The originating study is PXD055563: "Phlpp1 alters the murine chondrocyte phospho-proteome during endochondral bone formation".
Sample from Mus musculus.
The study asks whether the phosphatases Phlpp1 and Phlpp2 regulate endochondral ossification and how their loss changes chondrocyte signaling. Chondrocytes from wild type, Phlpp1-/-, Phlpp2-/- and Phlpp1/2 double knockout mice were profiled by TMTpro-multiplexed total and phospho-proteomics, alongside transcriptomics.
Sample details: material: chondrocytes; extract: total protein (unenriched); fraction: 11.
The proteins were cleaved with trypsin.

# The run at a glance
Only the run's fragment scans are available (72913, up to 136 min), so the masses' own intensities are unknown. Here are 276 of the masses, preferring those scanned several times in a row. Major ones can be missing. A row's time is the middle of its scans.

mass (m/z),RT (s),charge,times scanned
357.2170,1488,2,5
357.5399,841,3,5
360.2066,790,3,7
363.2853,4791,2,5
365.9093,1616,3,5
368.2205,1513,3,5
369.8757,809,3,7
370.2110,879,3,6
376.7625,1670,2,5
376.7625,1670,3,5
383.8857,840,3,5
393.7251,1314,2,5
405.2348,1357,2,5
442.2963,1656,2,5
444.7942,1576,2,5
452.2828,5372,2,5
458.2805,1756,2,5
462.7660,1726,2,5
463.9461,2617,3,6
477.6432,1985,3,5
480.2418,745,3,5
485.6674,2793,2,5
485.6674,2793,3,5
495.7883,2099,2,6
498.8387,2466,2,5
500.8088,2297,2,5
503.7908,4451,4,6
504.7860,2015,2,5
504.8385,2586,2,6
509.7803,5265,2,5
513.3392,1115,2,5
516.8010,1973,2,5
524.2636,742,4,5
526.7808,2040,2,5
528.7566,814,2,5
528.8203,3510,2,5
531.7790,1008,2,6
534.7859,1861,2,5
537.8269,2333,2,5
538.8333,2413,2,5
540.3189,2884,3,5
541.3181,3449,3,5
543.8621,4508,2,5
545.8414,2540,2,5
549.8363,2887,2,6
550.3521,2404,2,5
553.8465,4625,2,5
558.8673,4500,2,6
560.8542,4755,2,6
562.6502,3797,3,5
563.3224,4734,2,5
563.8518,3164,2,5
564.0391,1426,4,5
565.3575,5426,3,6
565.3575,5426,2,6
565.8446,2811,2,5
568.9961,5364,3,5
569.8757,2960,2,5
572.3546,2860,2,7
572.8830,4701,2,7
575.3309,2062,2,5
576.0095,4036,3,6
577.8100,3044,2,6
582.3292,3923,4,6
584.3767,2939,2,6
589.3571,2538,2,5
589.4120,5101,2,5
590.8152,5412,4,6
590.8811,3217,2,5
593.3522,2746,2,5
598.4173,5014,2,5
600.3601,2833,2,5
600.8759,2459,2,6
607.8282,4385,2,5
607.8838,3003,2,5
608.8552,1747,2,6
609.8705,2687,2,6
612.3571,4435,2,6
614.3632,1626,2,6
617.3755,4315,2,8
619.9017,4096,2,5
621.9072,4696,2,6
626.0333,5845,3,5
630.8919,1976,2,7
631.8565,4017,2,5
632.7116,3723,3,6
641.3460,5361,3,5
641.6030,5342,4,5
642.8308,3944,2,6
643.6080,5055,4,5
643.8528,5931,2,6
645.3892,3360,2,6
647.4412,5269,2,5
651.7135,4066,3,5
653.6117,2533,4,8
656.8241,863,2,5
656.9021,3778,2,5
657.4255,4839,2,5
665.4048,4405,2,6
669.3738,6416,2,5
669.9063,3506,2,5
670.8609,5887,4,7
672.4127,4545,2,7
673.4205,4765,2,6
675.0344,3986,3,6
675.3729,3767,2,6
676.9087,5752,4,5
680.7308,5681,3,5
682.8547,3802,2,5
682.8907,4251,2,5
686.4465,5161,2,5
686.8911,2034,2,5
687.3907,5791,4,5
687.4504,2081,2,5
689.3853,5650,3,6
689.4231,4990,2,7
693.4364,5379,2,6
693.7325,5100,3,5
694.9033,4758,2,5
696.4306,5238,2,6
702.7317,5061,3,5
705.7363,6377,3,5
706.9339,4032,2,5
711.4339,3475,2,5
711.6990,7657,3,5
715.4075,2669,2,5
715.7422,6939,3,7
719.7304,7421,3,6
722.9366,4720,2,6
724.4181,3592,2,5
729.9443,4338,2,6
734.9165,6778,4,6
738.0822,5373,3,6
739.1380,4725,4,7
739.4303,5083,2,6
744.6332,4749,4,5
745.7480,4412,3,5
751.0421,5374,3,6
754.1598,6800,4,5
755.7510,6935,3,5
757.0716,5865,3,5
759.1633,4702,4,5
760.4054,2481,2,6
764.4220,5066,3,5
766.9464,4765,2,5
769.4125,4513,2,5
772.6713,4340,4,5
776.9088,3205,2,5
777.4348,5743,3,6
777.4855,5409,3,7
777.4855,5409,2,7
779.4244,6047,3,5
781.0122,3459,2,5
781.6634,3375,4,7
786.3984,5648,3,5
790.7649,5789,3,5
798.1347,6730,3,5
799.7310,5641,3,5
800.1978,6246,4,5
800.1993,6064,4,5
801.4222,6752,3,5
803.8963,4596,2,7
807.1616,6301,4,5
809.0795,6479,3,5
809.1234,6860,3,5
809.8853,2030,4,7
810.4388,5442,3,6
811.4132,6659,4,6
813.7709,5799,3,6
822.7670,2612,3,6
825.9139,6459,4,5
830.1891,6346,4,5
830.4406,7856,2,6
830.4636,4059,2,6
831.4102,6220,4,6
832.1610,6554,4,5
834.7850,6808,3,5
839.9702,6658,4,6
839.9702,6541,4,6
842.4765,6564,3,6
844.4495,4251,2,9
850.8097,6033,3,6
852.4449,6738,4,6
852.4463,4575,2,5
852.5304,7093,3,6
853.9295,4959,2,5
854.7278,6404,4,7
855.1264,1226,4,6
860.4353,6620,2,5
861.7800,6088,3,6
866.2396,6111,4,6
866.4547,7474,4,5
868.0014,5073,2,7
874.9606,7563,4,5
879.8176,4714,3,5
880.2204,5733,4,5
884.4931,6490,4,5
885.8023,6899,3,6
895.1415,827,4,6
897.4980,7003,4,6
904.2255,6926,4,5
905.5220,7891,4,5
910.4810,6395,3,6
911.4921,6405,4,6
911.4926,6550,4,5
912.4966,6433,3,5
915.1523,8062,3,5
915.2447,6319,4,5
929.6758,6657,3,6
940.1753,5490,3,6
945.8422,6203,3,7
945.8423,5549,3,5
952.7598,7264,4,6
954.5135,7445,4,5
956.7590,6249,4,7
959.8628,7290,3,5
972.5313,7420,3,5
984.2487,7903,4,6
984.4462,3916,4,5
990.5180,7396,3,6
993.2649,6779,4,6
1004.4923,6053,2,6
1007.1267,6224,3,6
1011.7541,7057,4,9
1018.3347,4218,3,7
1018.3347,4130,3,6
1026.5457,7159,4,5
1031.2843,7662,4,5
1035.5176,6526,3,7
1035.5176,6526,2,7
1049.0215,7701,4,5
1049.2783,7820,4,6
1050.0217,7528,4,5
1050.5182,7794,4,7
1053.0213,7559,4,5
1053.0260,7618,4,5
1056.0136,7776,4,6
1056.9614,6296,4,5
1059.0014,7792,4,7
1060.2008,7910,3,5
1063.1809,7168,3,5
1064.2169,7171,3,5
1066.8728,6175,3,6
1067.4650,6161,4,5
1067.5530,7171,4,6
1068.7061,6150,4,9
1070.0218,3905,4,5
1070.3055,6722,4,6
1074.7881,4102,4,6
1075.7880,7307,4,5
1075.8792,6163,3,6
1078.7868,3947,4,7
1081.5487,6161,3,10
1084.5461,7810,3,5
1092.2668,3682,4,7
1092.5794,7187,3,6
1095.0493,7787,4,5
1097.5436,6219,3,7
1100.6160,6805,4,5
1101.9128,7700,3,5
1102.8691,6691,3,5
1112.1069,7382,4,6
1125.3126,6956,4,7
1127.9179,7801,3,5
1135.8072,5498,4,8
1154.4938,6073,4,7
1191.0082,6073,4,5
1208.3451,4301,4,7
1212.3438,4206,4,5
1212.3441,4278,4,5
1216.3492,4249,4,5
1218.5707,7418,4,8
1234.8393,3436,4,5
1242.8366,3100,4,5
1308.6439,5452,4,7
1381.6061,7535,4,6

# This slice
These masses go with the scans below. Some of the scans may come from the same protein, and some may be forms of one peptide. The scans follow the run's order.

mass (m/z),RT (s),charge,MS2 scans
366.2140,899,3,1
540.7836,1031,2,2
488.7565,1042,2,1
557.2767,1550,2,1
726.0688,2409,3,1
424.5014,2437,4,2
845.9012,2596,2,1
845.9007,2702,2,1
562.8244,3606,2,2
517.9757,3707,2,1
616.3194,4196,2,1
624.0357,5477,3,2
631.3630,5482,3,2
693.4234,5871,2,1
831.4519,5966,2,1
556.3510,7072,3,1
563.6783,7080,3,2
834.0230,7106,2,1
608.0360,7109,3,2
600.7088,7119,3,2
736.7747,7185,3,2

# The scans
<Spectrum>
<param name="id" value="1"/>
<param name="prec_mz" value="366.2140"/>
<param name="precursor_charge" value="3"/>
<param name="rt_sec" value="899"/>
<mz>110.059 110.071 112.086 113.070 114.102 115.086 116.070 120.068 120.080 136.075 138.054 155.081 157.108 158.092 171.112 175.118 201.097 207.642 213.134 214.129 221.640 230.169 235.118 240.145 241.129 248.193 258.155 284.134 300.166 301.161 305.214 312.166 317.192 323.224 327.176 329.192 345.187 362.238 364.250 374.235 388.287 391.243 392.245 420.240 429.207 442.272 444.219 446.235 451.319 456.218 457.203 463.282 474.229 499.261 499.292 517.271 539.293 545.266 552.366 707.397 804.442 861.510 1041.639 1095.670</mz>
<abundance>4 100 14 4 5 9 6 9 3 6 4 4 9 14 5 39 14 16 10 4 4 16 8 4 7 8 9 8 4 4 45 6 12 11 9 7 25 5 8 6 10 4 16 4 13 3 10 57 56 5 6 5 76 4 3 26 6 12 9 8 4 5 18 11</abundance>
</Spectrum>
Call: RTSEATK(tmtpro)
P(correct): 98%
Explained peaks:
Imm-R-NH3: 112.09
b2-H2O: 240.15
b2-NH3: 241.13
b2: 258.16
cleaved tag: 305.21
a3: 317.19
b3-H2O: 327.18
b3: 345.19
y5 2+: 420.24
a4: 446.24
y1: 451.32
b4-H2O: 456.22
b4-NH3: 457.20
b4: 474.23
a5: 517.27
b5: 545.27
y2: 552.37

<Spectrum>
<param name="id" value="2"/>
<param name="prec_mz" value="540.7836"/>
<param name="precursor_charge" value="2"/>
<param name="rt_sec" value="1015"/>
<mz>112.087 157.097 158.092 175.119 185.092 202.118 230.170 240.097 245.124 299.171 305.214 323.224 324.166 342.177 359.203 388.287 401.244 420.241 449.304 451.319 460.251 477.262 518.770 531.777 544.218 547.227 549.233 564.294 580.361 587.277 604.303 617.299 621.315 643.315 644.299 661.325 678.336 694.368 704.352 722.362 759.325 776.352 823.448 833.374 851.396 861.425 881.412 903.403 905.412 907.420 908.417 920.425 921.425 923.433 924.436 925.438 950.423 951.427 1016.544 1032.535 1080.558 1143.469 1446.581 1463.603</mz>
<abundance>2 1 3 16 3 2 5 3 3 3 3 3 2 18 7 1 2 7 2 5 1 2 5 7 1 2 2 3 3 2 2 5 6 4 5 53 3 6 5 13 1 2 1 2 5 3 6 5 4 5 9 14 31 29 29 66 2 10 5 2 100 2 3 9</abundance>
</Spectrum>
Call: (tmtpro)-DGSGTPSR
P(correct): 99%
Explained peaks:
Imm-R-NH3: 112.09
y1-NH3: 158.09
y1: 175.12
y2-NH3: 245.12
cleaved tag: 305.21
y3-NH3: 342.18
y3: 359.20
b1: 420.24
y4: 460.25
b2: 477.26
p-H2O 2+: 531.78
b3: 564.29
y6-NH3: 587.28
y6: 604.30
b4: 621.32
y7-H2O: 643.32
y7-NH3: 644.30
y7: 661.33
a5: 694.37
b5-H2O: 704.35
b5: 722.36
p: 1080.56

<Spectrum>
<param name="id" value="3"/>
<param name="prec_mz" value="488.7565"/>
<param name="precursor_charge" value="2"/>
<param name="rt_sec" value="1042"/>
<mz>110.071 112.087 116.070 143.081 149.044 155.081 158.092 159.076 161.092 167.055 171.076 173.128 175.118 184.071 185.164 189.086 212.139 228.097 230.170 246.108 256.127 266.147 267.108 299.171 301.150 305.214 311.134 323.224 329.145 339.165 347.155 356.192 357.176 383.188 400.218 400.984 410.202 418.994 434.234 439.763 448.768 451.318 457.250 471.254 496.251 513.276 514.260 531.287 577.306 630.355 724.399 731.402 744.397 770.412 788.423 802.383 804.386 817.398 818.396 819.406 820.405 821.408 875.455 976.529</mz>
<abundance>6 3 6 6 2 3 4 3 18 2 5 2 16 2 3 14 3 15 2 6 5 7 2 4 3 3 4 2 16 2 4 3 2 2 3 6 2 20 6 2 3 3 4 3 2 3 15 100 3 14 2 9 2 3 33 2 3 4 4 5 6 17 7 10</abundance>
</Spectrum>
Call: TSGTVPGTTR
P(correct): 99%
Explained peaks:
Imm-R-NH3: 112.09
internal PG: 155.08
y1-NH3: 158.09
internal GT: 159.08
a2: 161.09
b2-H2O: 171.08
y1: 175.12
b2: 189.09
b3-H2O: 228.10
b3: 246.11
internal PGT: 256.13
y5 2+: 266.15
b4-H2O: 329.15
b4: 347.16
internal PGTT: 357.18
y4: 434.23
y5-H2O: 513.28
y5-NH3: 514.26
y5: 531.29
y6: 630.36
y7: 731.40
y8-H2O: 770.41
y8: 788.42
y9: 875.46

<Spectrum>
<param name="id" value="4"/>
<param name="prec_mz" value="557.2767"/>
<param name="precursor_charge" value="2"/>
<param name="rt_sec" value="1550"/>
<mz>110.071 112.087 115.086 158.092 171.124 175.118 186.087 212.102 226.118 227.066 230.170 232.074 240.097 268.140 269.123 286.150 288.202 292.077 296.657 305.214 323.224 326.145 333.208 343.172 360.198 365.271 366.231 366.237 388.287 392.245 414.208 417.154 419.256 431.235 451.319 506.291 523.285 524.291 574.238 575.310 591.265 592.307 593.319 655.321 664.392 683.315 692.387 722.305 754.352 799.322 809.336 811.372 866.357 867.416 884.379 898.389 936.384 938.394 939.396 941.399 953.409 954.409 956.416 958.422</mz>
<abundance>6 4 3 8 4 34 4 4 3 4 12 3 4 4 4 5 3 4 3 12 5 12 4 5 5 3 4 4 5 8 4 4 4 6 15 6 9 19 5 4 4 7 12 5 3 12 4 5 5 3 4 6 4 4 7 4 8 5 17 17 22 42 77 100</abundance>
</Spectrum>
Call: (tmtpro)-SMC(cam)AGQR
P(correct): 99%
Explained peaks:
Imm-R-NH3: 112.09
y1-NH3: 158.09
y1: 175.12
y2-NH3: 286.15
cleaved tag: 305.21
y3-NH3: 343.17
y3: 360.20
b1: 392.25
y4-NH3: 414.21
y4: 431.24
b2: 523.29
y5-NH3: 574.24
y5: 591.27
a3: 655.32
b3: 683.32
y6: 722.31
b4: 754.35
b5: 811.37

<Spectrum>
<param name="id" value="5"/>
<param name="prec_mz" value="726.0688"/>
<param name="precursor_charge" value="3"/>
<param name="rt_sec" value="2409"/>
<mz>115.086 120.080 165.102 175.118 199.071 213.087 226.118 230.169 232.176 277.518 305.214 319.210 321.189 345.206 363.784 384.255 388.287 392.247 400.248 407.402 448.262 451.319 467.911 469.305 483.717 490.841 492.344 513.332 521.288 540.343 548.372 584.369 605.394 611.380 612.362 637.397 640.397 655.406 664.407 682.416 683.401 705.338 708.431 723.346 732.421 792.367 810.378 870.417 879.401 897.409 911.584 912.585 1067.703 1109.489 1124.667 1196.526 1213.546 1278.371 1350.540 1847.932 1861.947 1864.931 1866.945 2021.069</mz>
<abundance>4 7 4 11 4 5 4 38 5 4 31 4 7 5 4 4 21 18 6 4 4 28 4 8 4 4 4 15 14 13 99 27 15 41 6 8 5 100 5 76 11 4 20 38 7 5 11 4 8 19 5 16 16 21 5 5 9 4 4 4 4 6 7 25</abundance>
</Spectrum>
Call: (tmtpro)-SESDSSPDSK(tmtpro)PK(tmtpro)
P(correct): 99%
Explained peaks:
cleaved tag: 305.21
b1: 392.25
y1: 451.32
y3 2+: 490.84
b2: 521.29
y2: 548.37
y6 2+: 640.40
b4-H2O: 705.34
b4: 723.35
internal PDSK(tmtpro): 732.42
b5-H2O: 792.37
b5: 810.38
b6-H2O: 879.40
b6: 897.41
y4: 1067.70
b8: 1109.49
b9: 1196.53

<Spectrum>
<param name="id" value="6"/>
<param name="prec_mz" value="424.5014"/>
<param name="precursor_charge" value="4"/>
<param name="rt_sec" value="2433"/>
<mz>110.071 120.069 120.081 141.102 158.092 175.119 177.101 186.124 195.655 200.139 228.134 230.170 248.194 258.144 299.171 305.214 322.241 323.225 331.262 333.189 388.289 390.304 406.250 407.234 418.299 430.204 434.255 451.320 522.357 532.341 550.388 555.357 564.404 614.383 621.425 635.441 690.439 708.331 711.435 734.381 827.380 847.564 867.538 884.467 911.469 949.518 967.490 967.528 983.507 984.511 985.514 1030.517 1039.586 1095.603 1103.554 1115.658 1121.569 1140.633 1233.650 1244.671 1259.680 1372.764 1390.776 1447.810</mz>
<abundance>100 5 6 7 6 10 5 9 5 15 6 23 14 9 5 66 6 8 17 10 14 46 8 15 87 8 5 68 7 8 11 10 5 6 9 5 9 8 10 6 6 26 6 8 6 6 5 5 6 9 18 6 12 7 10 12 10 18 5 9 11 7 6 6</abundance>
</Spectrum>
Call: (tmtpro)-IHTGDRPYK(tmtpro)
P(correct): 98%
Explained peaks:
Imm-H: 110.07
cleaved tag: 305.21
a1: 390.30
b1: 418.30
internal TGDR: 430.20
y1: 451.32
b2: 555.36
y2: 614.38
y3: 711.44
y4: 867.54
b6-NH3: 967.53
y6: 1039.59
y7: 1140.63
b8: 1244.67
y8-H2O: 1259.68

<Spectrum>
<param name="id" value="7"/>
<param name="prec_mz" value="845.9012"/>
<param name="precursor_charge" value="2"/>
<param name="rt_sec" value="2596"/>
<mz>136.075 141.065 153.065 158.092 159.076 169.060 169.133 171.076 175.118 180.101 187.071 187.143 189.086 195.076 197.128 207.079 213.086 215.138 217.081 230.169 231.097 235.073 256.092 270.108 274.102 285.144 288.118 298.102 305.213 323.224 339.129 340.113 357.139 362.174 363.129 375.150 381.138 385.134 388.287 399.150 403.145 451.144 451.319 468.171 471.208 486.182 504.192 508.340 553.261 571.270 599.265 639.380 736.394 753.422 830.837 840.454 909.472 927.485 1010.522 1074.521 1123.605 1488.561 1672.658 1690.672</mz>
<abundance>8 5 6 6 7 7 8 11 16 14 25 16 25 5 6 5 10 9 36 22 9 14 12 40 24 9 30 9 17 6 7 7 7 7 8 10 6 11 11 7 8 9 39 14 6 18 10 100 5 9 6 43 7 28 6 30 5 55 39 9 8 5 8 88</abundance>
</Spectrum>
Call: SEGETIM(ox)SSNMGK(tmtpro)
P(correct): 99%
Explained peaks:
internal EG-CO: 159.08
internal EG-H2O: 169.06
internal EG: 187.07
internal TI-CO: 187.14
a2: 189.09
internal TI-H2O: 197.13
internal M(ox)S-CO: 207.08
internal ET-H2O: 213.09
internal TI: 215.14
b2: 217.08
internal ET: 231.10
internal M(ox)S: 235.07
b3-H2O: 256.09
internal GET-H2O: 270.11
b3: 274.10
internal GET: 288.12
cleaved tag: 305.21
internal TIM(ox): 362.17
a4: 375.15
b4-H2O: 385.13
b4: 403.15
y1: 451.32
b5-H2O: 486.18
b5: 504.19
y2: 508.34
b6-H2O: 599.27
y3: 639.38
y4-NH3: 736.39
y4: 753.42
y5: 840.45
y6-H2O: 909.47
y6: 927.49
y7-CH4SO: 1010.52
y7: 1074.52
y8-CH4SO: 1123.61

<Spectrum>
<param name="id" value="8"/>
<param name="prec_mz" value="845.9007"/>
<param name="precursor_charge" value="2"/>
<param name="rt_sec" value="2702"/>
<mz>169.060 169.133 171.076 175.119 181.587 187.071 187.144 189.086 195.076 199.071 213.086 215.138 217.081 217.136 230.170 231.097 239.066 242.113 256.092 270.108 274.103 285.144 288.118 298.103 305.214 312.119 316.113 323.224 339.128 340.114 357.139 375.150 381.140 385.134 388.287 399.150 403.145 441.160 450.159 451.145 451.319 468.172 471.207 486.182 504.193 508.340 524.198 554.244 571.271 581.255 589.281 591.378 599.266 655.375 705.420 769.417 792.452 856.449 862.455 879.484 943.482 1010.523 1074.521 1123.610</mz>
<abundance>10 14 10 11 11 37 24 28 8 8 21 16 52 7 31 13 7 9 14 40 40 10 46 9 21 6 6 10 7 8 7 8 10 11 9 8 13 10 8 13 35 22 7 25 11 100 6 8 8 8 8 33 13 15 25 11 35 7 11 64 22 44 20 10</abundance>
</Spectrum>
Same precursor as scan 7, but 2 min later. A modification may sit on another residue here, which would move the fragments between the two sites. The peaks in common include that scan's b2, b3, b4, b5, y1, y2 and y7.
Call: SEGETIMSSNM(ox)GK(tmtpro)
P(correct): 99%
Explained peaks:
a2: 189.09
b2-H2O: 199.07
b2: 217.08
b3-H2O: 256.09
internal GET-H2O: 270.11
b3: 274.10
internal GET: 288.12
internal EGE-H2O: 298.10
cleaved tag: 305.21
internal EGE: 316.11
a4: 375.15
b4-H2O: 385.13
b4: 403.15
y1: 451.32
b5-H2O: 486.18
b5: 504.19
y2: 508.34
y3-CH4SO: 591.38
b6-H2O: 599.27
y3: 655.38
y4-CH4SO: 705.42
y4: 769.42
y5-CH4SO: 792.45
y5: 856.45
y6-CH4SO: 879.48
y6: 943.48
y7-CH4SO: 1010.52
y7: 1074.52
y8-CH4SO: 1123.61

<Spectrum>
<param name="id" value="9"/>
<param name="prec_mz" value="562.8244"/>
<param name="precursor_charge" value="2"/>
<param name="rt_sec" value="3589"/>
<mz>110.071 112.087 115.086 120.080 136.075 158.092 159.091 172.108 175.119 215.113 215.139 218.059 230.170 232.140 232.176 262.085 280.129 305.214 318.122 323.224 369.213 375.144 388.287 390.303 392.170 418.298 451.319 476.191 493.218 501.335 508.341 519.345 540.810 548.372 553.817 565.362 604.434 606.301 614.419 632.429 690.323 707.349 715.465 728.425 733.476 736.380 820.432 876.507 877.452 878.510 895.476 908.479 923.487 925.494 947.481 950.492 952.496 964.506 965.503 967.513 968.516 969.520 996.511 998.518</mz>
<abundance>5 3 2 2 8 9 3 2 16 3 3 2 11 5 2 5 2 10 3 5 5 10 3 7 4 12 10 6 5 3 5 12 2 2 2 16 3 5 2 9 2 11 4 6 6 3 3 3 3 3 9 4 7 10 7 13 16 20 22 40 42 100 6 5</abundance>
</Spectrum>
Call: (tmtpro)-ITLTC(cam)GR
P(correct): 99%
Explained peaks:
Imm-R-NH3: 112.09
y1-NH3: 158.09
y1: 175.12
y2-NH3: 215.11
y2: 232.14
cleaved tag: 305.21
y3-NH3: 375.14
a1: 390.30
y3: 392.17
b1: 418.30
y4-NH3: 476.19
y4: 493.22
b2-H2O: 501.34
b2: 519.35
p-H2O 2+: 553.82
a3: 604.43
y5: 606.30
b3-H2O: 614.42
b3: 632.43
y6-NH3: 690.32
y6: 707.35
b4-H2O: 715.47
b4: 733.48

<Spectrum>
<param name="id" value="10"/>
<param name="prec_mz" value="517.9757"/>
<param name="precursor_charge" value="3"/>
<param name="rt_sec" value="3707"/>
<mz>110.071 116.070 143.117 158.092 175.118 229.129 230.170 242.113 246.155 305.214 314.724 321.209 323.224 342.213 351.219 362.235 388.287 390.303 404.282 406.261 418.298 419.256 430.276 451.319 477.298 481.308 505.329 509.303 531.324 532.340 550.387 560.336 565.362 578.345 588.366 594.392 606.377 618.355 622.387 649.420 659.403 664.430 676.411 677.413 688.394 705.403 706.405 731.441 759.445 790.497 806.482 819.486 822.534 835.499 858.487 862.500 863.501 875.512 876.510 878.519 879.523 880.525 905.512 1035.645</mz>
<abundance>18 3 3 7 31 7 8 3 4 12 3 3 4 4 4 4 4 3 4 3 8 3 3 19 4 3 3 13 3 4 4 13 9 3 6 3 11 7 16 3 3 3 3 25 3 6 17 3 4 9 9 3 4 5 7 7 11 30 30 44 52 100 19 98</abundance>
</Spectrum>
Call: (tmtpro)-GFLHNEVK(tmtpro)
P(correct): 90%
Explained peaks:
Imm-H: 110.07
cleaved tag: 305.21
b1: 362.24
y1: 451.32
a2: 481.31
b2: 509.30
y2: 550.39
a3: 594.39
b3: 622.39
b4: 759.45
Further peaks fit a co-eluting peptide: (tmtpro)-TATQLAVNK(tmtpro)/3 at m/z 518.66, with b2 477.30, y2 565.36, b3 578.35, y3 664.43, b4 706.41, b5 819.49

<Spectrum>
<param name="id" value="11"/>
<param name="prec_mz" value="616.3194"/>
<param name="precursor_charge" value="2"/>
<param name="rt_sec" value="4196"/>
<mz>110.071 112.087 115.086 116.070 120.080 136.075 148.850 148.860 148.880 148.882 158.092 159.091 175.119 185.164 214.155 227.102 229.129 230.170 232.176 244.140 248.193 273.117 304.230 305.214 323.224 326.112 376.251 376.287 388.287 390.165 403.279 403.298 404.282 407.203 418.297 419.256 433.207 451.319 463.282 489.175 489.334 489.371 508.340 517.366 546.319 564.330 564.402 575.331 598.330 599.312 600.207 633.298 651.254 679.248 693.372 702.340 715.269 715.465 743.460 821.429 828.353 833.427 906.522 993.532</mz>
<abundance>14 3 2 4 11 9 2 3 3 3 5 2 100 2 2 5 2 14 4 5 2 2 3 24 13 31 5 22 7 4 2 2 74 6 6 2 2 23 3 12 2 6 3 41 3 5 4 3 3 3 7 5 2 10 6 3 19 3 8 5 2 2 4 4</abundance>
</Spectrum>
Call: (tmtpro)-VIPEYC(triox)R
P(correct): 90%
Explained peaks:
Imm-R-NH3: 112.09
Imm-Y: 136.08
y1-NH3: 158.09
y1: 175.12
internal PE: 227.10
cleaved tag: 305.21
y2: 326.11
a1: 376.29
internal PEY: 390.17
b1: 404.28
y3: 489.18
a2: 489.37
b2: 517.37
y4-H2O: 600.21
y5: 715.27
a4: 715.47
b4: 743.46
y6: 828.35
b5: 906.52

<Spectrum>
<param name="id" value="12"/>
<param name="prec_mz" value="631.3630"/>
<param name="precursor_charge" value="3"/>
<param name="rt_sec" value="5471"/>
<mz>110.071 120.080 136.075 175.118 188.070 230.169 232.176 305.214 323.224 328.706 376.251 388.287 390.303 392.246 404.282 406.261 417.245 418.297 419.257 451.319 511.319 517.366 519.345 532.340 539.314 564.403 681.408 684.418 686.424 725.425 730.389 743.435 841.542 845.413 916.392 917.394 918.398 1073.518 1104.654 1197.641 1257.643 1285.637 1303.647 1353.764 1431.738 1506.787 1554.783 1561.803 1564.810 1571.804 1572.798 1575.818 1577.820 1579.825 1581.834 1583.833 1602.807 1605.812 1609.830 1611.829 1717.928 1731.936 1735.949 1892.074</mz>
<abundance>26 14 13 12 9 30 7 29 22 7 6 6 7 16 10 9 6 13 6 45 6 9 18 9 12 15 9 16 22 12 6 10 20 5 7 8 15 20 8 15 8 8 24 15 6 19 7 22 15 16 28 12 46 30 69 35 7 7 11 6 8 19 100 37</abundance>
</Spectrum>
Call: (tmtpro)-SFPVNSDVGVLK(tmtpro) and a sodium ion in place of a proton (+21.982 Da), position not fixed by the fragments
P(correct): 40%
Explained peaks:
Imm-F: 120.08
cleaved tag: 305.21
b1: 392.25
y1: 451.32
a2: 511.32
b2: 539.31
y2: 564.40
b7: 1073.52
y10: 1353.76
p: 1892.07

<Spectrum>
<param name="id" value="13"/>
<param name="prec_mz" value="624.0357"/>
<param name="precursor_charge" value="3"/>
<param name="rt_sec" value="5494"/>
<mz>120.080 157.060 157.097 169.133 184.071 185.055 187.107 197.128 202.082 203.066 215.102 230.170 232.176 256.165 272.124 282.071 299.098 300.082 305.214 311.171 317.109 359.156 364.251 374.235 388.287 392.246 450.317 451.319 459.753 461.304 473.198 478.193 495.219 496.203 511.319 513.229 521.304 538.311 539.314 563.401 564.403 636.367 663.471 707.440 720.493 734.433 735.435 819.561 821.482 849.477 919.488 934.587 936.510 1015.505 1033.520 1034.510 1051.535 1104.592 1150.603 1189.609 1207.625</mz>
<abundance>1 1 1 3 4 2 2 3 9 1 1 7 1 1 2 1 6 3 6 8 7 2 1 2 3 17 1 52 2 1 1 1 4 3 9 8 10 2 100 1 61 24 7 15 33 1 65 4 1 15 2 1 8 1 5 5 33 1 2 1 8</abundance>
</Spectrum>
Call: (tmtpro)-SFPVNSDVGVLK(tmtpro)
P(correct): 99%
Explained peaks:
Imm-F: 120.08
internal VG: 157.10
internal PV-CO: 169.13
internal NS-H2O: 184.07
internal SD-H2O: 185.06
internal DV-CO: 187.11
internal PV: 197.13
internal NS: 202.08
internal SD: 203.07
internal DV: 215.10
internal VGV: 256.17
internal DVG: 272.12
internal NSD-H2O: 299.10
cleaved tag: 305.21
internal PVN: 311.17
internal NSD: 317.11
internal SDVG: 359.16
a1: 364.25
b1: 392.25
y1: 451.32
internal PVNSD: 513.23
b2-H2O: 521.30
b2: 539.31
y2: 564.40
b3: 636.37
y3: 663.47
a4: 707.44
y4: 720.49
b4: 735.44
y5: 819.56
a5: 821.48
b5: 849.48
b6-NH3: 919.49
y6: 934.59
b6: 936.51
b7-H2O: 1033.52
b7-NH3: 1034.51
b7: 1051.54
b8: 1150.60
b9-H2O: 1189.61
b9: 1207.63

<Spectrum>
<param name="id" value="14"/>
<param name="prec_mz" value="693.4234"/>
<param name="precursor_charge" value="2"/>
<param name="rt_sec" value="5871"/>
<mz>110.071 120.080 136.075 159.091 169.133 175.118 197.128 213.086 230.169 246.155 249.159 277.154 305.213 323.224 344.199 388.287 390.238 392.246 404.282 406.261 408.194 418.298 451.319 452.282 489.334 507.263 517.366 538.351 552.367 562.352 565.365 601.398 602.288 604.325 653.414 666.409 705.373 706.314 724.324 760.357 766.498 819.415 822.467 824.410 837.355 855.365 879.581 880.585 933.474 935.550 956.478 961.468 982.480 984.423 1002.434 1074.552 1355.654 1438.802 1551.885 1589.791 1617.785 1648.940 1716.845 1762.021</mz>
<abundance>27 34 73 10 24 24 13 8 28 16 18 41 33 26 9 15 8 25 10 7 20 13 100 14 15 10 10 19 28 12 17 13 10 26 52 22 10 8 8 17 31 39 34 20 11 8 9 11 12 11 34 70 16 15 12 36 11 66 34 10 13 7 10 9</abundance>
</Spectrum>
Call: LYMVLITTK(tmtpro)
P(correct): 99%
Explained peaks:
Imm-Y: 136.08
a2: 249.16
b2: 277.15
cleaved tag: 305.21
internal MVL: 344.20
b3: 408.19
y1: 451.32
b4: 507.26
y2: 552.37
y3: 653.41
y4: 766.50
y5: 879.58

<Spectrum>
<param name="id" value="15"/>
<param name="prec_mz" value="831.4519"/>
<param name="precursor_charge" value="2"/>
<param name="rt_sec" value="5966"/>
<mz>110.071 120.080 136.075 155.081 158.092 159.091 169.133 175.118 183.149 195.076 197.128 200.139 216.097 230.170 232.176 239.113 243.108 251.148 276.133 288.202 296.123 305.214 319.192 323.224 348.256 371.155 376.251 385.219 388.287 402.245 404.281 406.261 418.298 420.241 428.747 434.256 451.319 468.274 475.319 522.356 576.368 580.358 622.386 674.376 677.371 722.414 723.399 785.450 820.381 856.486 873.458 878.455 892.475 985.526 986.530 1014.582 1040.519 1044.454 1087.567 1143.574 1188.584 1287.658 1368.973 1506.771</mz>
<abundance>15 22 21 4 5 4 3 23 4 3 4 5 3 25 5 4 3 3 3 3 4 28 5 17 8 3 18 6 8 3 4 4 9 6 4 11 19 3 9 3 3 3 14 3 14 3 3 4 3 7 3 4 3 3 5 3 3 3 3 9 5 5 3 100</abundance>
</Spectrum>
Call: (tmtpro)-AVFYAEFQNIR
P(correct): 99%
Explained peaks:
Imm-F: 120.08
Imm-Y: 136.08
y1-NH3: 158.09
y1: 175.12
y2: 288.20
cleaved tag: 305.21
a1: 348.26
b1: 376.25
y3-NH3: 385.22
y3: 402.25
b2: 475.32
b3: 622.39
y5: 677.37
b4: 785.45
b5: 856.49
b6: 985.53
y8: 1040.52

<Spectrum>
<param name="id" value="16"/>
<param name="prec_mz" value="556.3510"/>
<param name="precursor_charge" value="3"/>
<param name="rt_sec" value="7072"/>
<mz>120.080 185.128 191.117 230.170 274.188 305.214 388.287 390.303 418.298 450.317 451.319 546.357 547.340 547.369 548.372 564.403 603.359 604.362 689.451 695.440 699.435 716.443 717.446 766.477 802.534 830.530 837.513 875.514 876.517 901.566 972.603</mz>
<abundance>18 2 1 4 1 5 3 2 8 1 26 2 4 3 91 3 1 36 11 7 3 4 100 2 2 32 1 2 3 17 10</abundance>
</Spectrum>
Call: (tmtpro)-IEGLLAAFPK(tmtpro)
P(correct): 99%
Explained peaks:
Imm-F: 120.08
internal LA: 185.13
cleaved tag: 305.21
a1: 390.30
b1: 418.30
y1: 451.32
b2: 547.34
y2: 548.37
b3: 604.36
a4: 689.45
y3: 695.44
b4-H2O: 699.44
b4: 717.45
y4: 766.48
a5: 802.53
b5: 830.53
y5: 837.51
b6: 901.57
b7: 972.60

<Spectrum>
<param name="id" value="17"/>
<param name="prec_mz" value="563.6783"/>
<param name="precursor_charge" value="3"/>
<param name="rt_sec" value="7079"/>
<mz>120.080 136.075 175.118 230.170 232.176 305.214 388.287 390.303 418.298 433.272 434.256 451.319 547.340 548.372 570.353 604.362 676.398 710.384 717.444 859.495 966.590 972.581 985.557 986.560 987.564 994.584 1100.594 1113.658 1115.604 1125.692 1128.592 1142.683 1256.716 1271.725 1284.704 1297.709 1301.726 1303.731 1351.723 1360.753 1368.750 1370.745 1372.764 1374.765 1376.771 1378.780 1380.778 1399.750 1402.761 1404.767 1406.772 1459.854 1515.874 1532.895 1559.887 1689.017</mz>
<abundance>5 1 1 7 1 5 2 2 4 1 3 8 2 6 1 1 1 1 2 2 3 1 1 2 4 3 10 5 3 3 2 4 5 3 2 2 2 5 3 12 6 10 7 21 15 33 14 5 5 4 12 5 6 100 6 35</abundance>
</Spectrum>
Call: no peptide assigned

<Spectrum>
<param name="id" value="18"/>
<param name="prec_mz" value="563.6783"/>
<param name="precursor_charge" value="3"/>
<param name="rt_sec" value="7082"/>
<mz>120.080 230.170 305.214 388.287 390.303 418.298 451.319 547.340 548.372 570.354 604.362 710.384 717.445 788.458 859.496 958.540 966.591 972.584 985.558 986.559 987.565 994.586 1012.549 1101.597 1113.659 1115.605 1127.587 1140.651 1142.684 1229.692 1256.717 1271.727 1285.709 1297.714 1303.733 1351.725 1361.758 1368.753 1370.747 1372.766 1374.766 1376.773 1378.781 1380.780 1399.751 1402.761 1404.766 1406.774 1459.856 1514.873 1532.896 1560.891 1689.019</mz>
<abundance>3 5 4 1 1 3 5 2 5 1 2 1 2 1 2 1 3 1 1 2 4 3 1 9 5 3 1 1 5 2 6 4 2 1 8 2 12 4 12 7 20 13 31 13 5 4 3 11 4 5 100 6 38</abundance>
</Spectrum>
Call: unassigned

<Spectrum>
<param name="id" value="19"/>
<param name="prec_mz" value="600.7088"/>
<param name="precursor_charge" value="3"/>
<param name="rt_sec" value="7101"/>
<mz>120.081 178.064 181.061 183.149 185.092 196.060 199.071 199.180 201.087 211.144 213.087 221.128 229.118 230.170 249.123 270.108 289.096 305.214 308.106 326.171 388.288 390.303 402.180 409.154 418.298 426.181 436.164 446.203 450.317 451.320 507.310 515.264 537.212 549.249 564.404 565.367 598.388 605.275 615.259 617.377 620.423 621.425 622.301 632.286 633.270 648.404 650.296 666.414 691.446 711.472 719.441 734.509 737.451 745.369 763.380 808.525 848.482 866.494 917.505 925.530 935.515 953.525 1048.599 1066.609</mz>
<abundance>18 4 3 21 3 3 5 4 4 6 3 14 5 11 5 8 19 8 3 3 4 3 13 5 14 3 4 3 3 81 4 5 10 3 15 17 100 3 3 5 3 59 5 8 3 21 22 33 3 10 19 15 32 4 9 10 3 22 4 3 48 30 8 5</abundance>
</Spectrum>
Call: (tmtpro)-LFTAESLIGLK(tmtpro)
P(correct): 99%
Explained peaks:
Imm-F: 120.08
internal AE: 201.09
internal FT-CO: 221.13
internal FT: 249.12
cleaved tag: 305.21
a1: 390.30
b1: 418.30
y1: 451.32
y2: 564.40
b2: 565.37
y3: 621.43
b3-H2O: 648.40
b3: 666.41
b4-H2O: 719.44
y4: 734.51
b4: 737.45
b5-H2O: 848.48
b5: 866.49
a6: 925.53
b6-H2O: 935.52
b6: 953.53
b7-H2O: 1048.60
b7: 1066.61

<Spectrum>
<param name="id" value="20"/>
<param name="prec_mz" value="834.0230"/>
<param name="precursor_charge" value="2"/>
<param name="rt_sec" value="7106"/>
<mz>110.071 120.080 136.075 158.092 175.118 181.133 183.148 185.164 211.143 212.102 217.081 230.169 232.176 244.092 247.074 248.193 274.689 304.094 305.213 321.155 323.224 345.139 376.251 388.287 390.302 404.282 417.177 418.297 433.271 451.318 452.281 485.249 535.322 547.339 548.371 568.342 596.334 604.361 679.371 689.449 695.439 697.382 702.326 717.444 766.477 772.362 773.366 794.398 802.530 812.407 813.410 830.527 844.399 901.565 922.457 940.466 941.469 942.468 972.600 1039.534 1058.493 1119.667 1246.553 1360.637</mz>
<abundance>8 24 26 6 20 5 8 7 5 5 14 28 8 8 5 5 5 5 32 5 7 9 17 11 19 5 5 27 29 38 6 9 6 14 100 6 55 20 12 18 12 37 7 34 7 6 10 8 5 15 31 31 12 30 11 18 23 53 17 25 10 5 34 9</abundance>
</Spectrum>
The same neutral mass as scan 16, at another charge. The peaks in common include scan 16's b4, b5, b6, b7, y1, y2, y3 and y4.
Call: (tmtpro)-IEGLLAAFPK(tmtpro)
P(correct): 99%
Explained peaks:
Imm-F: 120.08
cleaved tag: 305.21
a1: 390.30
b1: 418.30
y1: 451.32
b2: 547.34
y2: 548.37
b3: 604.36
a4: 689.45
y3: 695.44
b4: 717.44
y4: 766.48
a5: 802.53
b5: 830.53
b6: 901.57
b7: 972.60
b8: 1119.67
Further peaks fit a co-eluting peptide: (tmtpro)-AGYTDQVVIGMDVAASEFYR/3 at m/z 832.75, with y1 175.12, b2 433.27, y3 485.25, b3 596.33, b4 697.38, y6 772.36, b5 812.41, b6 940.47, y8 942.47, b7 1039.53

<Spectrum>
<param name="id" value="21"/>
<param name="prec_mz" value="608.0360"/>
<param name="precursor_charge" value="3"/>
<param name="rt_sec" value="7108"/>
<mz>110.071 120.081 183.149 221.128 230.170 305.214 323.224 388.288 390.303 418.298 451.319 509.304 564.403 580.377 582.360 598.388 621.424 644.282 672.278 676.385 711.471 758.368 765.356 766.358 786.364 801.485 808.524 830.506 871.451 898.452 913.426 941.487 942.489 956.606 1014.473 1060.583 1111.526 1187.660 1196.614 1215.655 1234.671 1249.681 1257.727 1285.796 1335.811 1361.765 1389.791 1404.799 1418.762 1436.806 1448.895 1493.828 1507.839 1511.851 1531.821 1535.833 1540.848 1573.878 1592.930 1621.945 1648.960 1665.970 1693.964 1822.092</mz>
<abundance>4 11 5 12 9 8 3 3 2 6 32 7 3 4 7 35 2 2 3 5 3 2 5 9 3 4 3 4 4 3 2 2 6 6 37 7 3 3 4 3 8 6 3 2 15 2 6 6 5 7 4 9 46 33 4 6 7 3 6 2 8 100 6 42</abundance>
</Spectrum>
Call: (tmtpro)-LFTAESLIGLK(tmtpro) plus a sodium ion in place of a proton (+21.982 Da), site not determined
P(correct): 25%
Explained peaks:
Imm-F: 120.08
cleaved tag: 305.21
a1: 390.30
b1: 418.30
y1: 451.32
y2: 564.40
y3: 621.42
y9: 1257.73
y10: 1404.80
p: 1822.09

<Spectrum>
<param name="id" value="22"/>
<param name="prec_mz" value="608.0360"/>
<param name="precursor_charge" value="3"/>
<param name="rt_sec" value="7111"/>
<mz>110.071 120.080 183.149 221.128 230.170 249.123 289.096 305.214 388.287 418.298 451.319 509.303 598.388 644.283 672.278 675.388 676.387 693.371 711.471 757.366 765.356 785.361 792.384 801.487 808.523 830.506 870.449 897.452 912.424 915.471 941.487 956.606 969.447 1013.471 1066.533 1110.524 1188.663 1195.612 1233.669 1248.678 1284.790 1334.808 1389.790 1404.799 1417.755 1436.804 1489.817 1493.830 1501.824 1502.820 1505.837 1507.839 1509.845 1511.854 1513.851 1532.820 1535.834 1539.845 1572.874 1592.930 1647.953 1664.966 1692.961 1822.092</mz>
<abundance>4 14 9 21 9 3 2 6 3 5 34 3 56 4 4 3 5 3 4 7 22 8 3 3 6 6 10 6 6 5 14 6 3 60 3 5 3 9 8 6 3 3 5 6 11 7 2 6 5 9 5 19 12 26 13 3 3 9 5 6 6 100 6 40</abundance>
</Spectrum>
Call: no peptide assigned

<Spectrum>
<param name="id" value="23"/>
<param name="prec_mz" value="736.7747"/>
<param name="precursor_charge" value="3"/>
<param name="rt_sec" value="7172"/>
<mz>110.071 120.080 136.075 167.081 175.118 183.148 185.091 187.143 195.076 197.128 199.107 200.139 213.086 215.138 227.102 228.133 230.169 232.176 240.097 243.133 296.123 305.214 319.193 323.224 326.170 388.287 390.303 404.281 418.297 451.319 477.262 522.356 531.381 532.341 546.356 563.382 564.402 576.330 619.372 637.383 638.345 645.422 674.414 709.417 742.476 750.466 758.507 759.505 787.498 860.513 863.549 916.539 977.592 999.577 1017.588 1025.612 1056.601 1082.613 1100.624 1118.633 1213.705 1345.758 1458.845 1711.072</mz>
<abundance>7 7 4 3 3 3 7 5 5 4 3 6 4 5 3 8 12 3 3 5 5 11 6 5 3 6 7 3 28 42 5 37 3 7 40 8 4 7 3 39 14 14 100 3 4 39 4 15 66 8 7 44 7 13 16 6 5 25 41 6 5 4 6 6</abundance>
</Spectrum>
Call: (tmtpro)-IQQIETTLNILDAK(tmtpro)
P(correct): 99%
Explained peaks:
internal TL-CO: 187.14
internal TL-H2O: 197.13
internal LN-CO: 200.14
internal TL: 215.14
internal LN: 228.13
internal IE: 243.13
cleaved tag: 305.21
y3 2+: 319.19
a1: 390.30
b1: 418.30
y1: 451.32
y2: 522.36
b2: 546.36
y3-H2O: 619.37
y3: 637.38
b3: 674.41
y4: 750.47
a4: 759.51
b4: 787.50
y5: 863.55
b5: 916.54
y6: 977.59
b6-H2O: 999.58
b6: 1017.59
b7-H2O: 1100.62
b7: 1118.63
b8-H2O: 1213.71
b9: 1345.76
b10: 1458.85

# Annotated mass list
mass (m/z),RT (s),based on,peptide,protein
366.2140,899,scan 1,RTSEATK(tmtpro),Arcn1
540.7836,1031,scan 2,(tmtpro)-DGSGTPSR,Srrm2
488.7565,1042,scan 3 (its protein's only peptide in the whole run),TSGTVPGTTR,Men1 (rests on one peptide)
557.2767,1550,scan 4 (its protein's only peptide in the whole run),(tmtpro)-SMC(cam)AGQR,Mzt2 (rests on one peptide)
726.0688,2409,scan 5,(tmtpro)-SESDSSPDSK(tmtpro)PK(tmtpro),Srrm2
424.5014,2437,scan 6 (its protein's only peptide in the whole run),(tmtpro)-IHTGDRPYK(tmtpro),RIKEN cDNA 2610021A01 gene (E9Q0Q3) (rests on one peptide)
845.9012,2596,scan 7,SEGETIM(ox)SSNMGK(tmtpro),Arcn1
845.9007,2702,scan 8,SEGETIMSSNM(ox)GK(tmtpro),Arcn1
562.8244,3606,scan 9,(tmtpro)-ITLTC(cam)GR,Arcn1
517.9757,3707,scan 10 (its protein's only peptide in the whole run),(tmtpro)-GFLHNEVK(tmtpro),Prg4 (rests on one peptide)
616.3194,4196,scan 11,(tmtpro)-VIPEYC(triox)R,Arcn1
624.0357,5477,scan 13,(tmtpro)-SFPVNSDVGVLK(tmtpro),Arcn1
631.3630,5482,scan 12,"(tmtpro)-SFPVNSDVGVLK(tmtpro) plus a sodium ion in place of a proton (+21.982 Da), site not determined (only a guess)","Arcn1, if the peptide is right"
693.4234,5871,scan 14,LYMVLITTK(tmtpro),Arcn1
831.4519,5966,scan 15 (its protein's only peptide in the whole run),(tmtpro)-AVFYAEFQNIR,Tmem87a (rests on one peptide)
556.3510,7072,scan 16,(tmtpro)-IEGLLAAFPK(tmtpro),Arcn1
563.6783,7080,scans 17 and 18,unassigned,-
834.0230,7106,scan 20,(tmtpro)-IEGLLAAFPK(tmtpro),Arcn1
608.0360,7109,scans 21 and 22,(tmtpro)-LFTAESLIGLK(tmtpro) with a sodium ion in place of a proton (+21.982 Da) (unlocalised) (only a guess),"Arcn1, if the peptide is right"
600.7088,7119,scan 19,(tmtpro)-LFTAESLIGLK(tmtpro),Arcn1
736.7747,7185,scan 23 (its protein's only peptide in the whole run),(tmtpro)-IQQIETTLNILDAK(tmtpro),Washc3 (rests on one peptide)

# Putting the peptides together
- Scans 1, 7, 8, 9, 11, 13, 14, 16, 19 and 20: 8 peptides of Coatomer subunit delta (Arcn1, Q5XJY5). These scans cover residues 29-38, 64-72, 89-95, 244-263, 282-288, 337-347 and 352-363 of its 511 residues. Scans 12 and 21 may belong here too.
- Scans 2 and 5: 2 peptides of Serine/arginine repetitive matrix protein 2 (Srrm2, Q8BTI8). These scans cover residues 1405-1412 and 1513-1524 of its 2703 residues.